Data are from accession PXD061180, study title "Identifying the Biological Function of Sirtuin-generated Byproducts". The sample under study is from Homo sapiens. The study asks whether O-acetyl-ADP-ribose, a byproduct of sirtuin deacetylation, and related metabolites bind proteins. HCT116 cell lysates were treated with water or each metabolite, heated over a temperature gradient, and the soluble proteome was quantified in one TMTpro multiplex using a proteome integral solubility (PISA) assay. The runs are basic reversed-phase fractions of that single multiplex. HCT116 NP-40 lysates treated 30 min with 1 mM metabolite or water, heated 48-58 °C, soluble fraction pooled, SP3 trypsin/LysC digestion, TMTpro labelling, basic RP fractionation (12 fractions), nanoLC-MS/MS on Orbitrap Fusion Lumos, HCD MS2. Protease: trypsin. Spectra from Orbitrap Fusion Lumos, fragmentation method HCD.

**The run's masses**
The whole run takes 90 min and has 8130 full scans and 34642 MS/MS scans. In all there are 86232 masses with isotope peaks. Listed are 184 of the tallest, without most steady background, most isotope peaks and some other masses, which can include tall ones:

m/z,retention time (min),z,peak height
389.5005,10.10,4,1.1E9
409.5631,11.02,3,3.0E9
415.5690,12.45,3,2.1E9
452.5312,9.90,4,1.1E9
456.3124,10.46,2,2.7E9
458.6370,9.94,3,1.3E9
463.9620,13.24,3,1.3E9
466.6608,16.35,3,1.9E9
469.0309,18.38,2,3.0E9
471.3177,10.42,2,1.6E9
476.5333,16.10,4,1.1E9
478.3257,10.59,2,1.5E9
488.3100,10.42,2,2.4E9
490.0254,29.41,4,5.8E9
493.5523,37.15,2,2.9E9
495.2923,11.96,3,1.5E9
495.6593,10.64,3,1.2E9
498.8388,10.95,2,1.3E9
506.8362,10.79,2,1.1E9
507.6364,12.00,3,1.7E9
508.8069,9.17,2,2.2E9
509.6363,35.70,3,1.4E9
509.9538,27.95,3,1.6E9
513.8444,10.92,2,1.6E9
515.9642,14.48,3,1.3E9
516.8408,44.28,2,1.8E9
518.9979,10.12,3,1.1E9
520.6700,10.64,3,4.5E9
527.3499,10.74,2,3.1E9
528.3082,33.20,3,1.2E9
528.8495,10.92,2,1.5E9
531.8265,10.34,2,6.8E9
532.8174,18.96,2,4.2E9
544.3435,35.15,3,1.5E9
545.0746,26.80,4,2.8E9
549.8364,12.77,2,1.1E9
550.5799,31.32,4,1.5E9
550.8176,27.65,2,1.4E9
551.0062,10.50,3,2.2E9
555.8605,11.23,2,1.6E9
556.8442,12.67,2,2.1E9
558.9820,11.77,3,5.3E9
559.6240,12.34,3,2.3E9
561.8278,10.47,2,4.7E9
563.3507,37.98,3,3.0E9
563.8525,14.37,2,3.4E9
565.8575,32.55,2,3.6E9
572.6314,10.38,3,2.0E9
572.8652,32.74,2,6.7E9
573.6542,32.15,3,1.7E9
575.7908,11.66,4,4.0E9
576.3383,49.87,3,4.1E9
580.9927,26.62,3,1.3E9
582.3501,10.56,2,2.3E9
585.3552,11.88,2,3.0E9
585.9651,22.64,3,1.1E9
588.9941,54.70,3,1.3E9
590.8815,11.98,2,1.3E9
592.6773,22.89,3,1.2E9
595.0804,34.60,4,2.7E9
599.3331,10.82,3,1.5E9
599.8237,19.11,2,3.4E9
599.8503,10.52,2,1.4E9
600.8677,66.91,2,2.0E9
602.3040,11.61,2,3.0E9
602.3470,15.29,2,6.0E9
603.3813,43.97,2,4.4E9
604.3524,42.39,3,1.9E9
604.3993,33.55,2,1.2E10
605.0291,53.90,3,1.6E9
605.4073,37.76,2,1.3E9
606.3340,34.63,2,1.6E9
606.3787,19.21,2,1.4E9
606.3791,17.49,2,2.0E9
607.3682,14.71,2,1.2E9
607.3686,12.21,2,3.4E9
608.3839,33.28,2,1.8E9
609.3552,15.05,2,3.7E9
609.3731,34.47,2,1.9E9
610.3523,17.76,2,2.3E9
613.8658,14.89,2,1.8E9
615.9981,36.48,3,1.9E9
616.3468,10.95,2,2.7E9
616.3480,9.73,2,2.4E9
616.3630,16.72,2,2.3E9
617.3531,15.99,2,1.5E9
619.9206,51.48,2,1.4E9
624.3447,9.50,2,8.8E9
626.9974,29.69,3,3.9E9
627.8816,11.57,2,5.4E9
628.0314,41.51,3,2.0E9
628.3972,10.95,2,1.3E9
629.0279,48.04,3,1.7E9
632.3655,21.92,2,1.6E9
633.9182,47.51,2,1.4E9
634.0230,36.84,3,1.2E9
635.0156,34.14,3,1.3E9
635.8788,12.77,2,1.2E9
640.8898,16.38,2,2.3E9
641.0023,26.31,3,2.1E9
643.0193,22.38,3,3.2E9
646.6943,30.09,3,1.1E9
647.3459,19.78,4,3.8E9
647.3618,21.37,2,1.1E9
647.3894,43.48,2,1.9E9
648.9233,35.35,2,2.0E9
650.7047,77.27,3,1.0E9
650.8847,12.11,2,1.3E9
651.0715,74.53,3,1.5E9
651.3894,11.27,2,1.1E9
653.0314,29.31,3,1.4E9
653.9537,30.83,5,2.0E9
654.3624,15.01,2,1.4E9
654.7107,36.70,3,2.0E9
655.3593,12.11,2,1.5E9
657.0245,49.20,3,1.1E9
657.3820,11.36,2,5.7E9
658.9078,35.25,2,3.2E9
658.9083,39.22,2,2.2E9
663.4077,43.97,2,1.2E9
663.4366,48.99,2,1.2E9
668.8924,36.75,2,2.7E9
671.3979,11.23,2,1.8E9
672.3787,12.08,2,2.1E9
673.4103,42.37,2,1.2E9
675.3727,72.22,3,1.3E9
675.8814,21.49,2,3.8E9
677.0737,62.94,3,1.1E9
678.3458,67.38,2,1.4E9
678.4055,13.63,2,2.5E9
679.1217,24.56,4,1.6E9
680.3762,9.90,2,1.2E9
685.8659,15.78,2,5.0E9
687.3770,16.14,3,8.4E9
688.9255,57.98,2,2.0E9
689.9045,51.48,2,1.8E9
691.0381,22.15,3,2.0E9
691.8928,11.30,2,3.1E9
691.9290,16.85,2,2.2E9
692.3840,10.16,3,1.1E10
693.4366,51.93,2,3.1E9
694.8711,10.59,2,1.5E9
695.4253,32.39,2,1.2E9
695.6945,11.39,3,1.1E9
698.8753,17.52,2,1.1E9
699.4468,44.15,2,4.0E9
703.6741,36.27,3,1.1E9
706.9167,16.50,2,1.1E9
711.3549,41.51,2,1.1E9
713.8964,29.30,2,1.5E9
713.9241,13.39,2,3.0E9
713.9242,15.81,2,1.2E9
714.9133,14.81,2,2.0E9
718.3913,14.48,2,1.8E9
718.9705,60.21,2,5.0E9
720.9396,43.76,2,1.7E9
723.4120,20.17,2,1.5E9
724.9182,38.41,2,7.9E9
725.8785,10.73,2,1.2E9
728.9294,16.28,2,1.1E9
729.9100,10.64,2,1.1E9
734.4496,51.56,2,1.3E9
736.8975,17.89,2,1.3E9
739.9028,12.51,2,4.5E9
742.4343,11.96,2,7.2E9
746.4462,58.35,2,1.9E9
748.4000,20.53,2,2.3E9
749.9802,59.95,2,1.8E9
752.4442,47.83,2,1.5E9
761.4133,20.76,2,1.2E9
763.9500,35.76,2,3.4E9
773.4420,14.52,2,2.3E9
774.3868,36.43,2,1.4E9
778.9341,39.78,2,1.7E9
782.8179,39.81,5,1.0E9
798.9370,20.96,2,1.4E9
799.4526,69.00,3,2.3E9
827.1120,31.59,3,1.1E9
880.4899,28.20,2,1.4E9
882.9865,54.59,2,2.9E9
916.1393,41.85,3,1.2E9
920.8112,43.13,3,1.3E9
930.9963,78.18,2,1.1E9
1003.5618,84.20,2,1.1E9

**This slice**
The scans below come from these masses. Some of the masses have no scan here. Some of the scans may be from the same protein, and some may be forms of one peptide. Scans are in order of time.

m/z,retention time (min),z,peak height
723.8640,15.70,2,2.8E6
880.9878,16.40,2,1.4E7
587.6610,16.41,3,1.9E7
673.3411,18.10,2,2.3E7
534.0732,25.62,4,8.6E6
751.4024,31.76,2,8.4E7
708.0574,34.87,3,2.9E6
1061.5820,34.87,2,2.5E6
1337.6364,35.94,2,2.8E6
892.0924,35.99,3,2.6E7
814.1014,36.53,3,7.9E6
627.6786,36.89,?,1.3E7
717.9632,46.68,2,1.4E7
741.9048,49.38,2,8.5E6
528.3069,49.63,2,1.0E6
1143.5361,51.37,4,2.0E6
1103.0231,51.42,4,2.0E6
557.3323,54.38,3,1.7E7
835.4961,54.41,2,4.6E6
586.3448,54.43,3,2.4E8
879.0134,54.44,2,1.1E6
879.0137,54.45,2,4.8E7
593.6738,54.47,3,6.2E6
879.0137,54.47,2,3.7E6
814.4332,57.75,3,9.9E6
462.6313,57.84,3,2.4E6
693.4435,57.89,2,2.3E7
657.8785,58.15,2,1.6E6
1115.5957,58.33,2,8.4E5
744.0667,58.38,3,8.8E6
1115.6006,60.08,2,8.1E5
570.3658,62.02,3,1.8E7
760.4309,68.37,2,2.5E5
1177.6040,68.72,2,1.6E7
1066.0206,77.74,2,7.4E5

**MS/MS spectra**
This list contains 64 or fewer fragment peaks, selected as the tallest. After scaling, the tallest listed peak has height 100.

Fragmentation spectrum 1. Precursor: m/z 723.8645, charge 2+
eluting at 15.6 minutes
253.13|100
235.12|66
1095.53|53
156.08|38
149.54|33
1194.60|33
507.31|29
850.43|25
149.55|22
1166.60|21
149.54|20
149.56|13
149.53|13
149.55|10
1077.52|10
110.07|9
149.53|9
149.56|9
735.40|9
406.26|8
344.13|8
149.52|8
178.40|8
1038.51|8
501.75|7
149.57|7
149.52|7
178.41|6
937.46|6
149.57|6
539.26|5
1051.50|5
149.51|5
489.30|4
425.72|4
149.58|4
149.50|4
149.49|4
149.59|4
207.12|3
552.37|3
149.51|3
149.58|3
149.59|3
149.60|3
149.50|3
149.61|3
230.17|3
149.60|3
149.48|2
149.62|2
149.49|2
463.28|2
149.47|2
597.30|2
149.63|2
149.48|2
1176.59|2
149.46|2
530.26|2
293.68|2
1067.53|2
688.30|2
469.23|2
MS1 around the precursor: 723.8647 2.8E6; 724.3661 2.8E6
Candidate: [+304.2071]-TTPMDSTGVPH
Confidence: very high, 99%
Marked peaks: 110.07 (imm H), 156.08 (y1), 235.12 (y2-H2O), 253.13 (y2), 344.13 (int. PMD), 406.26 (b1), 489.30 (b2-H2O), 507.31 (b2), 597.30 (y6), 735.40 (b4), 850.43 (b5), 937.46 (b6), 1038.51 (b7), 1067.53 (a8), 1077.52 (b8-H2O), 1095.53 (b8), 1166.60 (a9), 1176.59 (b9-H2O), 1194.60 (b9)

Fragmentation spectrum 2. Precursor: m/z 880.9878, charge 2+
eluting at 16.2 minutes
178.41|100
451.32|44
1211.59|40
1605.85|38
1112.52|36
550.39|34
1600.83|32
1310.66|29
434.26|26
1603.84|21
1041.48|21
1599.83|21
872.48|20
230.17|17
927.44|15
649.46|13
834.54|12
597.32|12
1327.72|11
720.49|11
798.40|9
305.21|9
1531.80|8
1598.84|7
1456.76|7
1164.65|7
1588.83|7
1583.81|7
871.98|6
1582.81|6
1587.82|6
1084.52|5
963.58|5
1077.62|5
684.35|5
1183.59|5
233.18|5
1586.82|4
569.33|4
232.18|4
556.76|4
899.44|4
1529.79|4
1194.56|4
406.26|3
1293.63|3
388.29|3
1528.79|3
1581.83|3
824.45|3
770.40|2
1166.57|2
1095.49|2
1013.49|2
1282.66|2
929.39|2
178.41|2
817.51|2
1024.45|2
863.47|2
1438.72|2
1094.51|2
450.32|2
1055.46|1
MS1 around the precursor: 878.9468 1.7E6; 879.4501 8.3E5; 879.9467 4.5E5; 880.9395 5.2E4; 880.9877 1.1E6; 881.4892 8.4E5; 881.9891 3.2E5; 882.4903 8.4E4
Candidate: [+304.2071]-EYSNENAVVK[+304.2071]
Confidence: very high, 99%
Marked peaks: 305.21 (cleaved tag), 406.26 (a1), 434.26 (b1), 451.32 (y1), 550.39 (y2), 569.33 (a2), 597.32 (b2), 649.46 (y3), 684.35 (b3), 720.49 (y4), 770.40 (a4), 798.40 (b4), 817.51 (y5-NH3), 834.54 (y5), 871.98 (prec-H2O^2), 872.48 (prec-NH3^2), 899.44 (a5), 927.44 (b5), 963.58 (y6), 1013.49 (a6), 1024.45 (b6-NH3), 1041.48 (b6), 1077.62 (y7), 1084.52 (a7), 1094.51 (b7-H2O), 1095.49 (b7-NH3), 1112.52 (b7), 1164.65 (y8), 1183.59 (a8), 1194.56 (b8-NH3), 1211.59 (b8), 1282.66 (a9), 1293.63 (b9-NH3), 1310.66 (b9), 1327.72 (y9)

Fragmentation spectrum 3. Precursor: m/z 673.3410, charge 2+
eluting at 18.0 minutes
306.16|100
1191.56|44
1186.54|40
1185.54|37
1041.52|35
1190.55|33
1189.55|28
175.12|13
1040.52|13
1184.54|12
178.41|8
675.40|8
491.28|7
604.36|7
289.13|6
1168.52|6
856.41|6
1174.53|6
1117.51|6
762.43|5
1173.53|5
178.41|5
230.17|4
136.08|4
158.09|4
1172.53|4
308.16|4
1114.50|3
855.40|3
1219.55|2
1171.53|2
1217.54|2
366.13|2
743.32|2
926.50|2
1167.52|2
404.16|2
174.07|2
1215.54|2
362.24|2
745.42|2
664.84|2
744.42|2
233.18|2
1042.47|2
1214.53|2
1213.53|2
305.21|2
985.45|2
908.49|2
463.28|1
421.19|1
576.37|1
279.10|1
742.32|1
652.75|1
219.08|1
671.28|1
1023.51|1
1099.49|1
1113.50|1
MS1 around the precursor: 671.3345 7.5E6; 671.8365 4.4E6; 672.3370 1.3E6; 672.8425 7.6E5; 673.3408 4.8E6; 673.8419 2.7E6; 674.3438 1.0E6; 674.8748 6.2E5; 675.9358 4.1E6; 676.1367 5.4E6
Candidate: [+304.2071]-GELASYDMR
Confidence: very high, 99%
Marked peaks: 136.08 (imm Y), 158.09 (y1-NH3), 175.12 (y1), 289.13 (y2-NH3), 305.21 (cleaved tag), 306.16 (y2), 362.24 (b1), 366.13 (int. SYD), 404.16 (y3-NH3), 421.19 (y3), 463.28 (a2), 491.28 (b2), 576.37 (a3), 604.36 (b3), 671.28 (y5), 675.40 (b4), 742.32 (y6), 744.42 (b5-H2O), 762.43 (b5), 855.40 (y7), 1040.52 (b7)

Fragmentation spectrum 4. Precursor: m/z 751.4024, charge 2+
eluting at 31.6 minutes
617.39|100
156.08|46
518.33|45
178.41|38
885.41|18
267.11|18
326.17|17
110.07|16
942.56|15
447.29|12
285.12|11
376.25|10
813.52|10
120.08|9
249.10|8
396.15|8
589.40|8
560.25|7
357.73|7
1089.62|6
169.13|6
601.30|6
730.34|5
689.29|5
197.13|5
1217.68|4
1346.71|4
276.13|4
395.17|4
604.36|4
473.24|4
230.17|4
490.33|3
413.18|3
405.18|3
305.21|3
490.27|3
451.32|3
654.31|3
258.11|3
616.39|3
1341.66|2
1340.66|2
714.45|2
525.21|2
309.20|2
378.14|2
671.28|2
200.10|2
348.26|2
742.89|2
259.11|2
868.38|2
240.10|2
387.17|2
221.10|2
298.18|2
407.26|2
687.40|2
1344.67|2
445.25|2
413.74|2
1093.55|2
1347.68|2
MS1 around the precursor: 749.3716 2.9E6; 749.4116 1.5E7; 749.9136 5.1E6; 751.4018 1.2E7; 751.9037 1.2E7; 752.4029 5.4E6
Candidate: [+304.2071]-AAAVPVEFQEH
Confidence: very high, 99%
Marked peaks: 110.07 (imm H), 120.08 (imm F), 156.08 (y1), 169.13 (int. VP-CO), 197.13 (int. VP), 240.10 (int. QE-H2O), 258.11 (int. QE), 267.11 (y2-H2O), 276.13 (int. FQ), 285.12 (y2), 305.21 (cleaved tag), 326.17 (int. PVE), 348.26 (a1), 376.25 (b1), 387.17 (int. EFQ-H2O), 395.17 (y3-H2O), 396.15 (y3-NH3), 405.18 (int. EFQ), 413.18 (y3), 447.29 (b2), 473.24 (int. PVEF), 490.33 (a3), 518.33 (b3), 560.25 (y4), 589.40 (a4), 601.30 (int. PVEFQ), 617.39 (b4), 671.28 (y5-H2O), 689.29 (y5), 714.45 (b5), 730.34 (int. PVEFQE), 742.89 (prec-NH3^2), 813.52 (b6), 868.38 (y7-NH3), 885.41 (y7), 942.56 (b7), 1089.62 (b8), 1217.68 (b9)

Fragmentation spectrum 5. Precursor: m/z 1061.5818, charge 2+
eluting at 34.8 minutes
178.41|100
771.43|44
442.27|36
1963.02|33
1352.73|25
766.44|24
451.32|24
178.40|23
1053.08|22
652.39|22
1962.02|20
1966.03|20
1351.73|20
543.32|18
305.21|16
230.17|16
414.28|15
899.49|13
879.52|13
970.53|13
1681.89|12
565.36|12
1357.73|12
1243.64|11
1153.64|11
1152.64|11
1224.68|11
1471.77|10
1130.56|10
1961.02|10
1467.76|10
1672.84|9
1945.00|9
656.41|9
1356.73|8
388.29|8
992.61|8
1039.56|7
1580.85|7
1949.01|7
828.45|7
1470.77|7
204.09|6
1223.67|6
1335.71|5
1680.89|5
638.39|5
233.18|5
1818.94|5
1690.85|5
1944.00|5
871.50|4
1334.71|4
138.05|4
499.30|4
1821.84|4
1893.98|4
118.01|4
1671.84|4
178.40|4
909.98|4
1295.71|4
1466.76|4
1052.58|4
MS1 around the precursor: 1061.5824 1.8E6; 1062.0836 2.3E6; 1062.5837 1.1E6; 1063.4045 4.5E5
Candidate: [+304.2071]-HTLDGAAC[+57.0215]LLNSNK[+304.2071]
Confidence: very high, 99%
Marked peaks: 305.21 (cleaved tag), 414.28 (a1), 442.27 (b1), 451.32 (y1), 543.32 (b2), 565.36 (y2), 638.39 (b3-H2O), 652.39 (y3), 656.41 (b3), 766.44 (y4), 771.43 (b4), 828.45 (b5), 871.50 (a6), 879.52 (y5), 899.49 (b6), 970.53 (b7), 992.61 (y6), 1052.58 (prec-H2O^2), 1053.08 (prec-NH3^2), 1130.56 (b8), 1152.64 (y7), 1153.64 (y7+i), 1223.67 (y8), 1243.64 (b9), 1334.71 (y10-NH3), 1335.71 (y10-NH3+i), 1351.73 (y10), 1352.73 (y10+i), 1356.73 (b10), 1357.73 (b10+i), 1466.76 (y11), 1470.77 (b11), 1471.77 (b11+i), 1671.84 (b13), 1680.89 (y13)

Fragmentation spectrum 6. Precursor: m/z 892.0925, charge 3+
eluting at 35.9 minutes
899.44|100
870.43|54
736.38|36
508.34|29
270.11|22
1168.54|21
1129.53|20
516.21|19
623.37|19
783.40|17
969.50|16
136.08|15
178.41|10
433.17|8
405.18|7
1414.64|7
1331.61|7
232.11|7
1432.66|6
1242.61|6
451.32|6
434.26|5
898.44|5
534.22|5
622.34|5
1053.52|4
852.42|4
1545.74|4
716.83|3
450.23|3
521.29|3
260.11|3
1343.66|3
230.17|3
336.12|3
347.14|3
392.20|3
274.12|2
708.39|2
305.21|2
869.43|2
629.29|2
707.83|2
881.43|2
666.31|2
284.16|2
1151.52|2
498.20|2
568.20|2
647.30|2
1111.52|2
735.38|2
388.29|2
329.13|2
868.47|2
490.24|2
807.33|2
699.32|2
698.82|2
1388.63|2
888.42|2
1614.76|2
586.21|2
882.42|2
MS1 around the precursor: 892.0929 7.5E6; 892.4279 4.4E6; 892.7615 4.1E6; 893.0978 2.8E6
Candidate: [+304.2071]-ESTNYPGDYTLC[+57.0215]VSC[+57.0215]DGK[+304.2071]
Confidence: very high, 99%
Marked peaks: 136.08 (imm Y), 232.11 (int. C[+57.0215]V-CO), 260.11 (int. C[+57.0215]V), 270.11 (int. PGD), 274.12 (int. LC[+57.0215]), 305.21 (cleaved tag), 329.13 (int. C[+57.0215]VS-H2O), 336.12 (int. GDY), 347.14 (int. C[+57.0215]VS), 392.20 (y4^2), 433.17 (int. YPGD), 434.26 (b1), 451.32 (y1), 508.34 (y2), 521.29 (b2), 534.22 (int. PGDYT), 622.34 (b3), 623.37 (y3), 647.30 (int. PGDYTL), 708.39 (a4), 736.38 (b4), 783.40 (y4), 852.42 (y5-H2O), 870.43 (y5), 881.43 (b5-H2O), 882.42 (b5-NH3), 888.42 (y13^2), 899.44 (b5), 969.50 (y6), 1053.52 (b7), 1111.52 (y7-H2O), 1129.53 (y7), 1151.52 (b8-NH3), 1168.54 (b8), 1242.61 (y8), 1331.61 (b9), 1343.66 (y9), 1414.64 (b10-H2O), 1432.66 (b10), 1545.74 (b11)

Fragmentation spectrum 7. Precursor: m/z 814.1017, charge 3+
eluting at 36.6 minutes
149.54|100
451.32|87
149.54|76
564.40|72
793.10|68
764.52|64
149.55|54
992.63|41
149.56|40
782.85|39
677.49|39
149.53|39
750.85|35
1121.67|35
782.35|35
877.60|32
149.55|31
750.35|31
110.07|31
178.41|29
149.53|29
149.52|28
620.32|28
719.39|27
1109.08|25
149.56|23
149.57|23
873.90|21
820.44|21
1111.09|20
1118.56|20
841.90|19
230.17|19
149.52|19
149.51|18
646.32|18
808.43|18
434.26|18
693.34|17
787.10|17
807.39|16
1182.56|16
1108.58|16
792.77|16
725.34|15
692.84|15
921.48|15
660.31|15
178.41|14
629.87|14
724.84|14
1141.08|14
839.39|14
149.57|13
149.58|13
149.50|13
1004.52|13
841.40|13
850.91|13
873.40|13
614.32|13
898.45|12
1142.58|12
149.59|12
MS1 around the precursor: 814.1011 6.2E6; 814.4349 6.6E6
Candidate: [+304.2071]-EGEVTTM[+15.9949]NHEDLSLLK[+304.2071]
Confidence: very high, 99%
Marked peaks: 110.07 (imm H), 434.26 (b1), 451.32 (y1), 564.40 (y2), 620.32 (b3), 629.87 (y8^2), 660.31 (b9^2), 677.49 (y3), 719.39 (b4), 724.84 (b10^2), 725.34 (b10^2+i), 764.52 (y4), 782.35 (b11^2), 782.85 (b11^2+i), 792.77 (prec-CH4SO^3), 808.43 (prec-NH3^3), 820.44 (b5), 873.40 (b13-H2O^2), 873.90 (b13-H2O^2+i), 877.60 (y5), 921.48 (b6), 992.63 (y6), 1004.52 (b7-CH4SO), 1118.56 (b8-CH4SO), 1121.67 (y7), 1182.56 (b8)

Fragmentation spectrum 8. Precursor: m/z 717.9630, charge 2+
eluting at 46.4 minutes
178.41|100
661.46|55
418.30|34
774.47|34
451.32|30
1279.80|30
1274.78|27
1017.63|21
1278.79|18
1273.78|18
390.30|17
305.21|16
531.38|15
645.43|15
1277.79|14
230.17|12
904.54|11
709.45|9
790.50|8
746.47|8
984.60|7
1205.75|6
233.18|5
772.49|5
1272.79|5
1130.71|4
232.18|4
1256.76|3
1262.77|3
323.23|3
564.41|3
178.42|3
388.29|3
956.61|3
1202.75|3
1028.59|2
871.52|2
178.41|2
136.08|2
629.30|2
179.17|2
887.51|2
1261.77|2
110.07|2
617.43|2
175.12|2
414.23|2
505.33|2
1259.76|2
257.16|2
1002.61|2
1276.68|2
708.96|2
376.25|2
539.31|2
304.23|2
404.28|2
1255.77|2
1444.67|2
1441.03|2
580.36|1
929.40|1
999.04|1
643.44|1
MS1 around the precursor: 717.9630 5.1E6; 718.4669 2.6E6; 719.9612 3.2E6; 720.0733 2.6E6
Candidate: [+304.2071]-ILNEPLK[+304.2071]
Confidence: very high, 99%
Marked peaks: 305.21 (cleaved tag), 390.30 (a1), 418.30 (b1), 451.32 (y1), 531.38 (b2), 564.41 (y2), 617.43 (a3), 643.44 (y3-H2O), 645.43 (b3), 661.46 (y3), 708.96 (prec-H2O^2), 709.45 (prec-NH3^2), 746.47 (a4), 772.49 (y4-H2O), 774.47 (b4), 790.50 (y4), 871.52 (b5), 887.51 (y5-NH3), 904.54 (y5), 956.61 (a6), 984.60 (b6), 1017.63 (y6)

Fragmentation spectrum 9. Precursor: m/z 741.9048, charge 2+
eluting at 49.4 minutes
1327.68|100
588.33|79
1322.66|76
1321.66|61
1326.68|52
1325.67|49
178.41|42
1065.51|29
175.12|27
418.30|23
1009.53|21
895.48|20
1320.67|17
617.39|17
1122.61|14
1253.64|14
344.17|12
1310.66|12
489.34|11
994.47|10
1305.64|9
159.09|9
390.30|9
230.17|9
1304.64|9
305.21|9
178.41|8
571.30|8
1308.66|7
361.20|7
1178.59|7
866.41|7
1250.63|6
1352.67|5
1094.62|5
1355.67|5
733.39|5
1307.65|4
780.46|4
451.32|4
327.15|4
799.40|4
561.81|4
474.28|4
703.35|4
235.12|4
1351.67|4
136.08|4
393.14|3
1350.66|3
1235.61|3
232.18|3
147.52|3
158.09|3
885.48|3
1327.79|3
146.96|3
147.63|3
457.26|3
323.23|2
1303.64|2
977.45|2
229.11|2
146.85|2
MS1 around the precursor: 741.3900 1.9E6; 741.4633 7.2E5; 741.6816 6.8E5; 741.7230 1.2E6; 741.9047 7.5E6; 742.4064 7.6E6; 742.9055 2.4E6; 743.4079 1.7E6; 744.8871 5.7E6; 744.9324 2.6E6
Candidate: [+304.2071]-LAQYDNLWR
Confidence: very high, 99%
Marked peaks: 136.08 (imm Y), 158.09 (y1-NH3), 159.09 (imm W), 175.12 (y1), 305.21 (cleaved tag), 344.17 (y2-NH3), 361.20 (y2), 390.30 (a1), 393.14 (int. YDN), 418.30 (b1), 457.26 (y3-NH3), 474.28 (y3), 489.34 (b2), 571.30 (y4-NH3), 588.33 (y4), 617.39 (b3), 703.35 (y5), 733.39 (prec-NH3^2), 780.46 (b4), 866.41 (y6), 895.48 (b5), 977.45 (y7-NH3), 994.47 (y7), 1009.53 (b6), 1065.51 (y8), 1094.62 (a7), 1122.61 (b7)

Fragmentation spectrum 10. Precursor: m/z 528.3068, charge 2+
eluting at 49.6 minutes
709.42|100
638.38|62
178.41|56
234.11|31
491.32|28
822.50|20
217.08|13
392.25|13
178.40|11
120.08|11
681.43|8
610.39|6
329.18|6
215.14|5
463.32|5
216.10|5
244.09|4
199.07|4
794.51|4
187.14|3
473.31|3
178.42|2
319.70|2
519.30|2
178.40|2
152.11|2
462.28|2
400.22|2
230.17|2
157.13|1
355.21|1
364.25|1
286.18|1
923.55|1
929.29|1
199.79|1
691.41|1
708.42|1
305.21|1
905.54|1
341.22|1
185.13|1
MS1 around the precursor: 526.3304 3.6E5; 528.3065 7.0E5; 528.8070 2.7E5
Candidate: [+304.2071]-SVFALTN
Confidence: very high, 99%
Marked peaks: 120.08 (imm F), 157.13 (int. AL-CO), 185.13 (int. AL), 187.14 (int. LT-CO), 215.14 (int. LT), 216.10 (y2-H2O), 217.08 (y2-NH3), 234.11 (y2), 286.18 (int. ALT), 305.21 (cleaved tag), 329.18 (y3-H2O), 364.25 (a1), 392.25 (b1), 400.22 (y4-H2O), 463.32 (a2), 473.31 (b2-H2O), 491.32 (b2), 519.30 (prec-H2O^2), 610.39 (a3), 638.38 (b3), 681.43 (a4), 691.41 (b4-H2O), 709.42 (b4), 794.51 (a5), 822.50 (b5), 905.54 (b6-H2O), 923.55 (b6)

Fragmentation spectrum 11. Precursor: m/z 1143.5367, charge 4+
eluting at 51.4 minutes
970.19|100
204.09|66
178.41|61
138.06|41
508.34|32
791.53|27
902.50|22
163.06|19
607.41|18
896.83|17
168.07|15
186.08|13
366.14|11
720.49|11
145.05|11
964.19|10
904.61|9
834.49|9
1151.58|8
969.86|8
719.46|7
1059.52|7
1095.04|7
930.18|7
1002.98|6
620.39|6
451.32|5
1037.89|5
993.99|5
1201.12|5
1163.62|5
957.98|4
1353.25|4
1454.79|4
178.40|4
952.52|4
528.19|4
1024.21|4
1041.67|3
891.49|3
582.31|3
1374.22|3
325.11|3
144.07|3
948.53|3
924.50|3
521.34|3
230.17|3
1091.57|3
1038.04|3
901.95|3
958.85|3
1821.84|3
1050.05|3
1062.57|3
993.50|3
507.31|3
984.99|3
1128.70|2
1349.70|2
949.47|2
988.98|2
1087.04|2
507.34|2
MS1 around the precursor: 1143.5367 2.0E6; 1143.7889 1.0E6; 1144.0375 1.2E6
Candidate: unassigned

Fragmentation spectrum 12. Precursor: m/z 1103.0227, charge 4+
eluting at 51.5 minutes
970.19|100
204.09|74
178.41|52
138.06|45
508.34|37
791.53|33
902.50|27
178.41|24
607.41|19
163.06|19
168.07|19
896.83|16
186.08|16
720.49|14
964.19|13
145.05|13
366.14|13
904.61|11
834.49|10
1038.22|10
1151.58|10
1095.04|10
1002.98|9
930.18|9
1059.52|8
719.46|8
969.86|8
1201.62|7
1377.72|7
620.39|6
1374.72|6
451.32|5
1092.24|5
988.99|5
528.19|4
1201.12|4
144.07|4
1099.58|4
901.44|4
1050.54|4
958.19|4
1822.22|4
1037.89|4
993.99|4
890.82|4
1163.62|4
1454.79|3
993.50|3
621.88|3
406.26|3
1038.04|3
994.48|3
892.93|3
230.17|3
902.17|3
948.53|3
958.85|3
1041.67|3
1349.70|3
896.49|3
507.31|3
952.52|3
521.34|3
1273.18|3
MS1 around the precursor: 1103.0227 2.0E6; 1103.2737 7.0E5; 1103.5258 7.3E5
Candidate: no confident match

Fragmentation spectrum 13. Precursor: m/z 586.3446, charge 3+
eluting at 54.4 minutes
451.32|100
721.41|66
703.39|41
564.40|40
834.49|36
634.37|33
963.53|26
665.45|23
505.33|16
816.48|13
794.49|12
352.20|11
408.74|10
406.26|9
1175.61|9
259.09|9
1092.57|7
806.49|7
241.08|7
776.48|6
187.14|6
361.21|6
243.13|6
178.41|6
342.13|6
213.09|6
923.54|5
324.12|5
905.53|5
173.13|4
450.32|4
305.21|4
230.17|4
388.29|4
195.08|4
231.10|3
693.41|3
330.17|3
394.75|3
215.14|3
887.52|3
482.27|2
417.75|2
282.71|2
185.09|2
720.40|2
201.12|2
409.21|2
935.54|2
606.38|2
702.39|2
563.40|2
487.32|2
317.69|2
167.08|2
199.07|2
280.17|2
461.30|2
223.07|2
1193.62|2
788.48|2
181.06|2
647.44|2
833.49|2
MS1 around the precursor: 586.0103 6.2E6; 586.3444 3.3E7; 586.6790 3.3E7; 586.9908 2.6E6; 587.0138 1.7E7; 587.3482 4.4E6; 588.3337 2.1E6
Candidate: [+304.2071]-TVESLEETLK[+304.2071]
Confidence: very high, 99%
Marked peaks: 173.13 (int. SL-CO), 187.14 (int. TL-CO), 201.12 (int. SL), 213.09 (int. ET-H2O), 215.14 (int. TL), 231.10 (int. ET), 241.08 (int. EE-H2O), 243.13 (int. LE), 259.09 (int. EE), 282.71 (y2^2), 305.21 (cleaved tag), 330.17 (int. ESL), 406.26 (b1), 451.32 (y1), 487.32 (b2-H2O), 505.33 (b2), 564.40 (y2), 606.38 (a3), 634.37 (b3), 647.44 (y3-H2O), 665.45 (y3), 693.41 (a4), 703.39 (b4-H2O), 721.41 (b4), 776.48 (y4-H2O), 794.49 (y4), 806.49 (a5), 816.48 (b5-H2O), 834.49 (b5), 905.53 (y5-H2O), 923.54 (y5), 935.54 (a6), 963.53 (b6), 1092.57 (b7), 1175.61 (b8-H2O), 1193.62 (b8)

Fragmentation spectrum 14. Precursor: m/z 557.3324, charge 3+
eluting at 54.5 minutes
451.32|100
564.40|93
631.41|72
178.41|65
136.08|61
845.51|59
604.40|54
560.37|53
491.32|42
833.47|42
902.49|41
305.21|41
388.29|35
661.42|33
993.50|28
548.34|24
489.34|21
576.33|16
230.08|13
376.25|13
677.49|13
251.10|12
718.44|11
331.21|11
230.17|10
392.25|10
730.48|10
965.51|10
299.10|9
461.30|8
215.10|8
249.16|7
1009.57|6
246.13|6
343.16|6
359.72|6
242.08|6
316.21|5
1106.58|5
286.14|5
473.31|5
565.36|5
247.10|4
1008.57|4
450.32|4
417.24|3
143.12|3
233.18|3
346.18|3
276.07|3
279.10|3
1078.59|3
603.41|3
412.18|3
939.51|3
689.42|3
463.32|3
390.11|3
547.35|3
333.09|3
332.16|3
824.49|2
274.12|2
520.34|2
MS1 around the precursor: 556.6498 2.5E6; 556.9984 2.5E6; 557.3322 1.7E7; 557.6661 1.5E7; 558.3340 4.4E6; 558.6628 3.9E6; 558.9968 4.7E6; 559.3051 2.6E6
Candidate: [+304.2071]-SVLGGDC[+57.0215]LLK[+304.2071]
Confidence: very high, 99%
Marked peaks: 230.08 (int. GGD), 305.21 (cleaved tag), 333.09 (int. GDC[+57.0215]), 343.16 (int. LGGD), 390.11 (int. GGDC[+57.0215]), 392.25 (b1), 451.32 (y1), 463.32 (a2), 473.31 (b2-H2O), 491.32 (b2), 564.40 (y2), 604.40 (b3), 661.42 (b4), 677.49 (y3), 718.44 (b5), 833.47 (b6), 965.51 (a7), 993.50 (b7), 1009.57 (y6), 1078.59 (a8), 1106.58 (b8)

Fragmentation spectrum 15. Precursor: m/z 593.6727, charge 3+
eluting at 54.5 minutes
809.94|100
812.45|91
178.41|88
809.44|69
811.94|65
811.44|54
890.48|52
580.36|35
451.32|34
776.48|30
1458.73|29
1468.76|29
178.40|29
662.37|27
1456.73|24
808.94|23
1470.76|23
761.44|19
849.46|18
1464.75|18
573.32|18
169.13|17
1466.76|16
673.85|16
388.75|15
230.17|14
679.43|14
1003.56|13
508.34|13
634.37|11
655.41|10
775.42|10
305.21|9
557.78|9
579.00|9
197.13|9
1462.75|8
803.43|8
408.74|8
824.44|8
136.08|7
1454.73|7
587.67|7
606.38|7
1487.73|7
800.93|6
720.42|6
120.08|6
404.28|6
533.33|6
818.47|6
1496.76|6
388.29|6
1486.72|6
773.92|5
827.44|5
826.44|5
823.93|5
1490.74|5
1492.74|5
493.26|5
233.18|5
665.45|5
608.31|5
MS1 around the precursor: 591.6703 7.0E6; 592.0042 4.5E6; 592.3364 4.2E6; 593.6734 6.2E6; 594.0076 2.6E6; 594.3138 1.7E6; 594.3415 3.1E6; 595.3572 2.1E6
Candidate: no confident match

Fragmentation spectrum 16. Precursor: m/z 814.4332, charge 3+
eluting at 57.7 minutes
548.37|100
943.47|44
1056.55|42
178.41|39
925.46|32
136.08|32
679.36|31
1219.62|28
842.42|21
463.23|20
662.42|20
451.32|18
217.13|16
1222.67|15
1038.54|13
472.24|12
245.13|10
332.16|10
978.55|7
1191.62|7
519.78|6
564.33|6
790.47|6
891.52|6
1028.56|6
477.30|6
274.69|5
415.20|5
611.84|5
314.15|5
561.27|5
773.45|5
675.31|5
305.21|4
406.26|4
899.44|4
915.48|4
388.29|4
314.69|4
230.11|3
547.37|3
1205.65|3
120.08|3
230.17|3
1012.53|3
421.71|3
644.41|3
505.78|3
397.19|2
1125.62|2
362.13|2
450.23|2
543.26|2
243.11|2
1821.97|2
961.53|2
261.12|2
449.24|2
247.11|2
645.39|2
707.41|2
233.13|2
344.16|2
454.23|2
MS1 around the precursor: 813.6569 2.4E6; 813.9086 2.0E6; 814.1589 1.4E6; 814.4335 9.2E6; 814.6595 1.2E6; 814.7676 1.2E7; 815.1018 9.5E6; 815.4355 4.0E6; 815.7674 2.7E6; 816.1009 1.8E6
Candidate: [+304.2071]-TASDYTLYPFSTQNPK[+304.2071]
Confidence: very high, 99%
Marked peaks: 120.08 (imm F), 136.08 (imm Y), 217.13 (int. PF-CO), 230.11 (int. TQ), 233.13 (int. YP-CO), 243.11 (int. QN), 245.13 (int. PF), 261.12 (int. YP), 274.69 (y2^2), 305.21 (cleaved tag), 314.15 (int. PFS-H2O), 332.16 (int. PFS), 344.16 (int. TQN), 406.26 (b1), 451.32 (y1), 477.30 (b2), 548.37 (y2), 561.27 (int. PFSTQ), 564.33 (b3), 611.84 (y8^2), 644.41 (y3-H2O), 645.39 (y3-NH3), 662.42 (y3), 675.31 (int. PFSTQN), 679.36 (b4), 773.45 (y4-NH3), 790.47 (y4), 842.42 (b5), 891.52 (y5), 915.48 (a6), 925.46 (b6-H2O), 943.47 (b6), 961.53 (y6-NH3), 978.55 (y6), 1028.56 (a7), 1038.54 (b7-H2O), 1056.55 (b7), 1125.62 (y7), 1191.62 (a8), 1205.65 (y8-NH3), 1219.62 (b8), 1222.67 (y8)

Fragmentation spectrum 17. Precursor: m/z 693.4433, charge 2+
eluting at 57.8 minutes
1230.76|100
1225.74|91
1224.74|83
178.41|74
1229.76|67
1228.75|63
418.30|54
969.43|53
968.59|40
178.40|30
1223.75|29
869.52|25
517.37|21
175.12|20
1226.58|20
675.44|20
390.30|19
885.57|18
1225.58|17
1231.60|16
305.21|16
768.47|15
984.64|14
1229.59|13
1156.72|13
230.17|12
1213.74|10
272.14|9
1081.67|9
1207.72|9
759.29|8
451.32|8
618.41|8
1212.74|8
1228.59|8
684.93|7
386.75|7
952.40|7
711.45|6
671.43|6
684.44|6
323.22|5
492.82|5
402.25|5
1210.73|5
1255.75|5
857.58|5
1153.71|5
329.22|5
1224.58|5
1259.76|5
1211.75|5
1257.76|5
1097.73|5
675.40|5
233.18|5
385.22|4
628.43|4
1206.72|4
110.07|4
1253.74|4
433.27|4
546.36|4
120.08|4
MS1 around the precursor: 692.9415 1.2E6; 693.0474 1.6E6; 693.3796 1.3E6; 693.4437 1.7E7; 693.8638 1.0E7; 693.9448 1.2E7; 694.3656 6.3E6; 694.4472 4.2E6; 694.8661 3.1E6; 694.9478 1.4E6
Candidate: [+304.2071]-LVTGPLVLNR
Confidence: very high, 99%
Marked peaks: 175.12 (y1), 272.14 (y2-NH3), 305.21 (cleaved tag), 385.22 (y3-NH3), 390.30 (a1), 402.25 (y3), 418.30 (b1), 517.37 (b2), 618.41 (b3), 675.44 (b4), 684.44 (prec-H2O^2), 684.93 (prec-NH3^2), 711.45 (y6), 768.47 (y7), 857.58 (a6), 869.52 (y8), 885.57 (b6), 968.59 (y9), 984.64 (b7), 1097.73 (b8)

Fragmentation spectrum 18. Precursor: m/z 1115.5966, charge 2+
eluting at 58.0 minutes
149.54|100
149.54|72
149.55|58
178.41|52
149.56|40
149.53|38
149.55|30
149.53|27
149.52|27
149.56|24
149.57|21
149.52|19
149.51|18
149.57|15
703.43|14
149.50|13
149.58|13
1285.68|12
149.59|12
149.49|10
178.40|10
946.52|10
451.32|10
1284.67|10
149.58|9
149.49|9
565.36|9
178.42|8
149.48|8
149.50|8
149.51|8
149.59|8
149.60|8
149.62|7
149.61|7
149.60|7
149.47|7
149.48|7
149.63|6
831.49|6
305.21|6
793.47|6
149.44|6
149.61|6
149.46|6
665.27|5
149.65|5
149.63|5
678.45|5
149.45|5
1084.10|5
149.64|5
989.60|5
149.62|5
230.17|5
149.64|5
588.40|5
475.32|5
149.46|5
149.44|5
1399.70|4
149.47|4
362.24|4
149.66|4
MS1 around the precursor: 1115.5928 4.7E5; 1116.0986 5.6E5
Candidate: [+304.2071]-GLLDQN[+0.9840]GFTADDINK[+304.2071]
Confidence: high, 90%
Marked peaks: 305.21 (cleaved tag), 362.24 (b1), 451.32 (y1), 475.32 (b2), 565.36 (y2), 588.40 (b3), 678.45 (y3), 703.43 (b4), 793.47 (y4), 831.49 (b5), 946.52 (b6), 1284.67 (y9), 1285.68 (y9+i), 1399.70 (y10)

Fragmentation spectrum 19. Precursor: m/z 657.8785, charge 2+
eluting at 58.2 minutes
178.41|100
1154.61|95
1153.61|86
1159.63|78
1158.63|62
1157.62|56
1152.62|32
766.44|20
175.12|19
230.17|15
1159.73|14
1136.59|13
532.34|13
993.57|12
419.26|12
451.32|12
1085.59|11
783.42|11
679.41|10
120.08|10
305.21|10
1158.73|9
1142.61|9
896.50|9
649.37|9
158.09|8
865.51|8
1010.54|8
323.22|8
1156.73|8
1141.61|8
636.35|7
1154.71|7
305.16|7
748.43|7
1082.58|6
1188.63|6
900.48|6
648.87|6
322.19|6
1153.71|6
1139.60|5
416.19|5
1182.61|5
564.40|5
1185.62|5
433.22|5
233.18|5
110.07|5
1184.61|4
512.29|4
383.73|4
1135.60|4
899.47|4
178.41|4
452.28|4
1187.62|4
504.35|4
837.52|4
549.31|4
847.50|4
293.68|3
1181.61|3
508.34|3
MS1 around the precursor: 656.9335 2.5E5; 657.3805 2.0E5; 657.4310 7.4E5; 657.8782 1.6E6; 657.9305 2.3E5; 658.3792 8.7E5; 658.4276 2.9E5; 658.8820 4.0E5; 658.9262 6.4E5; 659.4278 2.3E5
Candidate: [+304.2071]-NLFSVQFR
Confidence: very high, 99%
Marked peaks: 120.08 (imm F), 158.09 (y1-NH3), 175.12 (y1), 305.16 (y2-NH3), 305.21 (cleaved tag), 322.19 (y2), 419.26 (b1), 433.22 (y3-NH3), 504.35 (a2), 532.34 (b2), 549.31 (y4), 636.35 (y5), 648.87 (prec-H2O^2), 649.37 (prec-NH3^2), 679.41 (b3), 748.43 (b4-H2O), 766.44 (b4), 783.42 (y6), 837.52 (a5), 847.50 (b5-H2O), 865.51 (b5), 896.50 (y7), 993.57 (b6)

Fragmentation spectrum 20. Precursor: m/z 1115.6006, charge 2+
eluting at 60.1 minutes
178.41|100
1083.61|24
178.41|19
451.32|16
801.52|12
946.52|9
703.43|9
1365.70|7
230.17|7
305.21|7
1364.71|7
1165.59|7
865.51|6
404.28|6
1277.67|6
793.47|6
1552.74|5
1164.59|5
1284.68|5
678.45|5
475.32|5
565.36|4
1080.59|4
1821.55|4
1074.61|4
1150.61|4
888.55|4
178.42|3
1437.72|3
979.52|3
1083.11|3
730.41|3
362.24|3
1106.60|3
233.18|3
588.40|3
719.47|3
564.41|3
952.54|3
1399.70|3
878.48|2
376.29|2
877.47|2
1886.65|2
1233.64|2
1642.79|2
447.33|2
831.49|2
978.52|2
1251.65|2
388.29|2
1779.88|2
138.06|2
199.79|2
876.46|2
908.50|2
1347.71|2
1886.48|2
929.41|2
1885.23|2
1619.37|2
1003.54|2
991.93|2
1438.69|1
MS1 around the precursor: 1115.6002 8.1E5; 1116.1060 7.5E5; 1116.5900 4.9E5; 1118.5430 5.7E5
The same precursor as scan 18, but 2 min later. Shared peaks include scan 18's b5, b6, y1, y2, y3, y4, y9 and y10.
Candidate: [+304.2071]-GLLDQN[+0.9840]GFTADDINK[+304.2071]
Confidence: very high, 99%
Marked peaks: 305.21 (cleaved tag), 362.24 (b1), 447.33 (a2), 451.32 (y1), 475.32 (b2), 565.36 (y2), 588.40 (b3), 678.45 (y3), 703.43 (b4), 793.47 (y4), 831.49 (b5), 908.50 (y5), 946.52 (b6), 1003.54 (b7), 1080.59 (y7), 1106.60 (prec-H2O^2), 1150.61 (b8), 1233.64 (b9-H2O), 1251.65 (b9), 1284.68 (y9), 1399.70 (y10), 1437.72 (b11), 1552.74 (b12), 1642.79 (y12), 1779.88 (b14)

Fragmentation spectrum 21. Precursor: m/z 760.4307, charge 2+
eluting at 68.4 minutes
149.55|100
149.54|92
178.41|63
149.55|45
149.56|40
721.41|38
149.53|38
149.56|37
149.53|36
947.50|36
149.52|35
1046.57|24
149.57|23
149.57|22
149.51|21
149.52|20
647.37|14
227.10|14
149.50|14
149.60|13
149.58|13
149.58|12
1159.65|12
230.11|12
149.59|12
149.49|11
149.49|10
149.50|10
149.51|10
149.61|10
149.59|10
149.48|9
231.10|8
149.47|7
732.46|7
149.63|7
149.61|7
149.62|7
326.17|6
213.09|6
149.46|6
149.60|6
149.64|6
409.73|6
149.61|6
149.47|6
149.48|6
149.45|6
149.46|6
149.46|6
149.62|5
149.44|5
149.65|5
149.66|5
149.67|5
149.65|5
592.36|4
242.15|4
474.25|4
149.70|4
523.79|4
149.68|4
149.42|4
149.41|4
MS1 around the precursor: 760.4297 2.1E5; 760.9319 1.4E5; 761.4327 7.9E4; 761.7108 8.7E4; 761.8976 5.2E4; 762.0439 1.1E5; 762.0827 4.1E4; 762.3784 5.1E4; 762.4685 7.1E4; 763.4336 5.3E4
Candidate: [+304.2071]-SLSEPEVLLQT
Confidence: moderate, 80%
Also possible: other [very low, 20%]
Marked peaks: 230.11 (y2-H2O), 231.10 (y2-NH3), 592.36 (b3), 721.41 (b4), 947.50 (b6), 1046.57 (b7), 1159.65 (b8)

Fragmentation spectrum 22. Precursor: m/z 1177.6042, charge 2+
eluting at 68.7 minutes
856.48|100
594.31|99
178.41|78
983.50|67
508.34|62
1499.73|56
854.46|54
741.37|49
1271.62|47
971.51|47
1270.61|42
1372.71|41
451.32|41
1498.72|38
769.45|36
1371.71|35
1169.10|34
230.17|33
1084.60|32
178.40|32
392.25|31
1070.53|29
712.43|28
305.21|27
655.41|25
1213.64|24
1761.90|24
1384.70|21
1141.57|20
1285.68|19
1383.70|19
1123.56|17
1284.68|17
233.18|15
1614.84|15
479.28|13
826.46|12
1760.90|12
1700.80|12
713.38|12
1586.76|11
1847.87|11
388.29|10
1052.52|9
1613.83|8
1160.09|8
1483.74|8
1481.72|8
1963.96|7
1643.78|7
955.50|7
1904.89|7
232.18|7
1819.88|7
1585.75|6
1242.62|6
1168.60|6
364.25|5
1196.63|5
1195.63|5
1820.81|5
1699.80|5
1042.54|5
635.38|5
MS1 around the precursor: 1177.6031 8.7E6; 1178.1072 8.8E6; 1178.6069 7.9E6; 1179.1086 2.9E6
Candidate: [+304.2071]-SSDFLESAELDSGGFGK[+304.2071]
Confidence: very high, 99%
Marked peaks: 305.21 (cleaved tag), 364.25 (a1), 392.25 (b1), 451.32 (y1), 479.28 (b2), 508.34 (y2), 594.31 (b3), 655.41 (y3), 712.43 (y4), 713.38 (a4), 741.37 (b4), 769.45 (y5), 826.46 (a5), 854.46 (b5), 856.48 (y6), 955.50 (a6), 971.51 (y7), 983.50 (b6), 1042.54 (a7), 1052.52 (b7-H2O), 1070.53 (b7), 1084.60 (y8), 1123.56 (b8-H2O), 1141.57 (b8), 1168.60 (prec-H2O^2), 1169.10 (prec-NH3^2), 1195.63 (y9-H2O), 1196.63 (y9-H2O+i), 1213.64 (y9), 1242.62 (a9), 1270.61 (b9), 1271.62 (b9+i), 1284.68 (y10), 1285.68 (y10+i), 1371.71 (y11), 1372.71 (y11+i), 1383.70 (b10), 1384.70 (b10+i), 1498.72 (b11), 1499.73 (b11+i), 1585.75 (b12), 1586.76 (b12+i), 1613.83 (y13), 1614.84 (y13+i), 1699.80 (b14), 1760.90 (y14), 1761.90 (y14+i)

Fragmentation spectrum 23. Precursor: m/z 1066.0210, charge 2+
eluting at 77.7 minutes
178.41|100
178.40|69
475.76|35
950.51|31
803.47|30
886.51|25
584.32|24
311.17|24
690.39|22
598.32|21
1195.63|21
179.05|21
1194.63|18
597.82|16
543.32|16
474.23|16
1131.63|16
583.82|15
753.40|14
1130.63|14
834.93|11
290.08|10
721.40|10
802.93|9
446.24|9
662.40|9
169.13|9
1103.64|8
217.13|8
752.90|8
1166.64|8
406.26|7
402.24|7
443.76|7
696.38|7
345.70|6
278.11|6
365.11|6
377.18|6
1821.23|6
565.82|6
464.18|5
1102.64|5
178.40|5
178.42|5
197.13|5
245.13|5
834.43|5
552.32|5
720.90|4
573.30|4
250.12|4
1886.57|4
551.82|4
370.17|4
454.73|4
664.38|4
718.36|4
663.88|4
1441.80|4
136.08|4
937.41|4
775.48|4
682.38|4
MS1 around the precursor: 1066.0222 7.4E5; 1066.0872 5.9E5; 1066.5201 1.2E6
Candidate: [+304.2071]-THFLM[+15.9949]PFPVNYVGEC[+57.0215]
Confidence: very high, 99%
Marked peaks: 136.08 (imm Y), 179.05 (y1), 290.08 (y2-H2O), 311.17 (int. PVN), 365.11 (y3), 377.18 (int. VNY), 406.26 (b1), 464.18 (y4), 474.23 (int. PVNY), 543.32 (b2), 573.30 (int. PVNYV), 597.82 (b7^2), 598.32 (b7^2+i), 662.40 (a3), 690.39 (b3), 718.36 (int. PFPVNY), 752.90 (b10^2), 753.40 (b10^2+i), 775.48 (a4), 803.47 (b4), 834.43 (b11^2), 886.51 (b5-CH4SO), 937.41 (y8), 950.51 (b5), 1130.63 (b7-CH4SO), 1131.63 (b7-CH4SO+i), 1166.64 (a7), 1194.63 (b7), 1195.63 (b7+i)

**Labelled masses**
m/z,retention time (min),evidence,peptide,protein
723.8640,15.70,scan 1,[+304.2071]-TTPMDSTGVPH,PITRM1
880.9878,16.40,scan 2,[+304.2071]-EYSNENAVVK[+304.2071],RIPK1
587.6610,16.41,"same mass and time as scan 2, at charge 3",[+304.2071]-EYSNENAVVK[+304.2071],RIPK1
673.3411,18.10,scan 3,[+304.2071]-GELASYDMR,IDH3B
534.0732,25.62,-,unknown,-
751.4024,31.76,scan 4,[+304.2071]-AAAVPVEFQEH,IDH3B
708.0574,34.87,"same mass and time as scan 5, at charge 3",[+304.2071]-HTLDGAAC[+57.0215]LLNSNK[+304.2071],MOB4
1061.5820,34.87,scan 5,[+304.2071]-HTLDGAAC[+57.0215]LLNSNK[+304.2071],MOB4
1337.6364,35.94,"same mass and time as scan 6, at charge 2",[+304.2071]-ESTNYPGDYTLC[+57.0215]VSC[+57.0215]DGK[+304.2071],CSK
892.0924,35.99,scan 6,[+304.2071]-ESTNYPGDYTLC[+57.0215]VSC[+57.0215]DGK[+304.2071],CSK
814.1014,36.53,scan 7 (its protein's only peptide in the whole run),[+304.2071]-EGEVTTM[+15.9949]NHEDLSLLK[+304.2071],SUPV3L1 (rests on one peptide)
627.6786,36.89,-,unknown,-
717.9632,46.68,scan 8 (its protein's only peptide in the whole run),[+304.2071]-ILNEPLK[+304.2071],MRPS2 (rests on one peptide)
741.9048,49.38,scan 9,[+304.2071]-LAQYDNLWR,MIEF1
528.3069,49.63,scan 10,[+304.2071]-SVFALTN,RPL6
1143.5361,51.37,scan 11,unknown,-
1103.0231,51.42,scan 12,unknown,-
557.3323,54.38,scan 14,[+304.2071]-SVLGGDC[+57.0215]LLK[+304.2071],CSK
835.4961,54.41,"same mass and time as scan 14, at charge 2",[+304.2071]-SVLGGDC[+57.0215]LLK[+304.2071],CSK
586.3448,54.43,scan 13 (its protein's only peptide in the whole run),[+304.2071]-TVESLEETLK[+304.2071],PTGR1 (rests on one peptide)
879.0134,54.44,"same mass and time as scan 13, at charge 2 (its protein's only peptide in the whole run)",[+304.2071]-TVESLEETLK[+304.2071],PTGR1 (rests on one peptide)
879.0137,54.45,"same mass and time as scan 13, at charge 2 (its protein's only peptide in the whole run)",[+304.2071]-TVESLEETLK[+304.2071],PTGR1 (rests on one peptide)
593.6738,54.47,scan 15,unknown,-
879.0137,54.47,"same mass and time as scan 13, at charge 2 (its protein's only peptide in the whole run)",[+304.2071]-TVESLEETLK[+304.2071],PTGR1 (rests on one peptide)
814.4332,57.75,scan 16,[+304.2071]-TASDYTLYPFSTQNPK[+304.2071],PITRM1
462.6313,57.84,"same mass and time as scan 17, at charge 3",[+304.2071]-LVTGPLVLNR,RPL6
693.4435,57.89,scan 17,[+304.2071]-LVTGPLVLNR,RPL6
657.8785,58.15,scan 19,[+304.2071]-NLFSVQFR,PITRM1
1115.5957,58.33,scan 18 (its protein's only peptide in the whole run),[+304.2071]-GLLDQN[+0.9840]GFTADDINK[+304.2071],HSPA14 (rests on one peptide)
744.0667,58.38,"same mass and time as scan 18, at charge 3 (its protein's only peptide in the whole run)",[+304.2071]-GLLDQN[+0.9840]GFTADDINK[+304.2071],HSPA14 (rests on one peptide)
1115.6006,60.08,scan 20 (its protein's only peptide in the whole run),[+304.2071]-GLLDQN[+0.9840]GFTADDINK[+304.2071],HSPA14 (rests on one peptide)
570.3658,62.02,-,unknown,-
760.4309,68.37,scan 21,[+304.2071]-SLSEPEVLLQT (uncertain),"MIEF1, if the peptide is right"
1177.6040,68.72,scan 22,[+304.2071]-SSDFLESAELDSGGFGK[+304.2071],RIPK1
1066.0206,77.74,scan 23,[+304.2071]-THFLM[+15.9949]PFPVNYVGEC[+57.0215],PITRM1

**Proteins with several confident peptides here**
- Scans 1, 16, 19 and 23: 4 peptides of Presequence protease, mitochondrial (PITRM1, Q5JRX3). These scans cover residues 86-104, 139-154 and 855-869 of its 1037 residues.
- Scans 2 and 22: 2 peptides of Receptor-interacting serine/threonine-protein kinase 1 (RIPK1, Q13546). These scans cover residues 14-30 and 307-316 of its 671 residues.
- Scans 3 and 4: 2 peptides of Isocitrate dehydrogenase [NAD] subunit beta, mitochondrial (IDH3B, O43837). These scans cover residues 73-83 and 123-131 of its 385 residues.
- Scans 6 and 14: 2 peptides of Tyrosine-protein kinase CSK (CSK, P41240). These scans cover residues 108-125 and 284-293 of its 450 residues.
- Scans 10 and 17: 2 peptides of Large ribosomal subunit protein eL6 (RPL6, Q02878). These scans cover residues 174-183 and 273-279 of its 288 residues.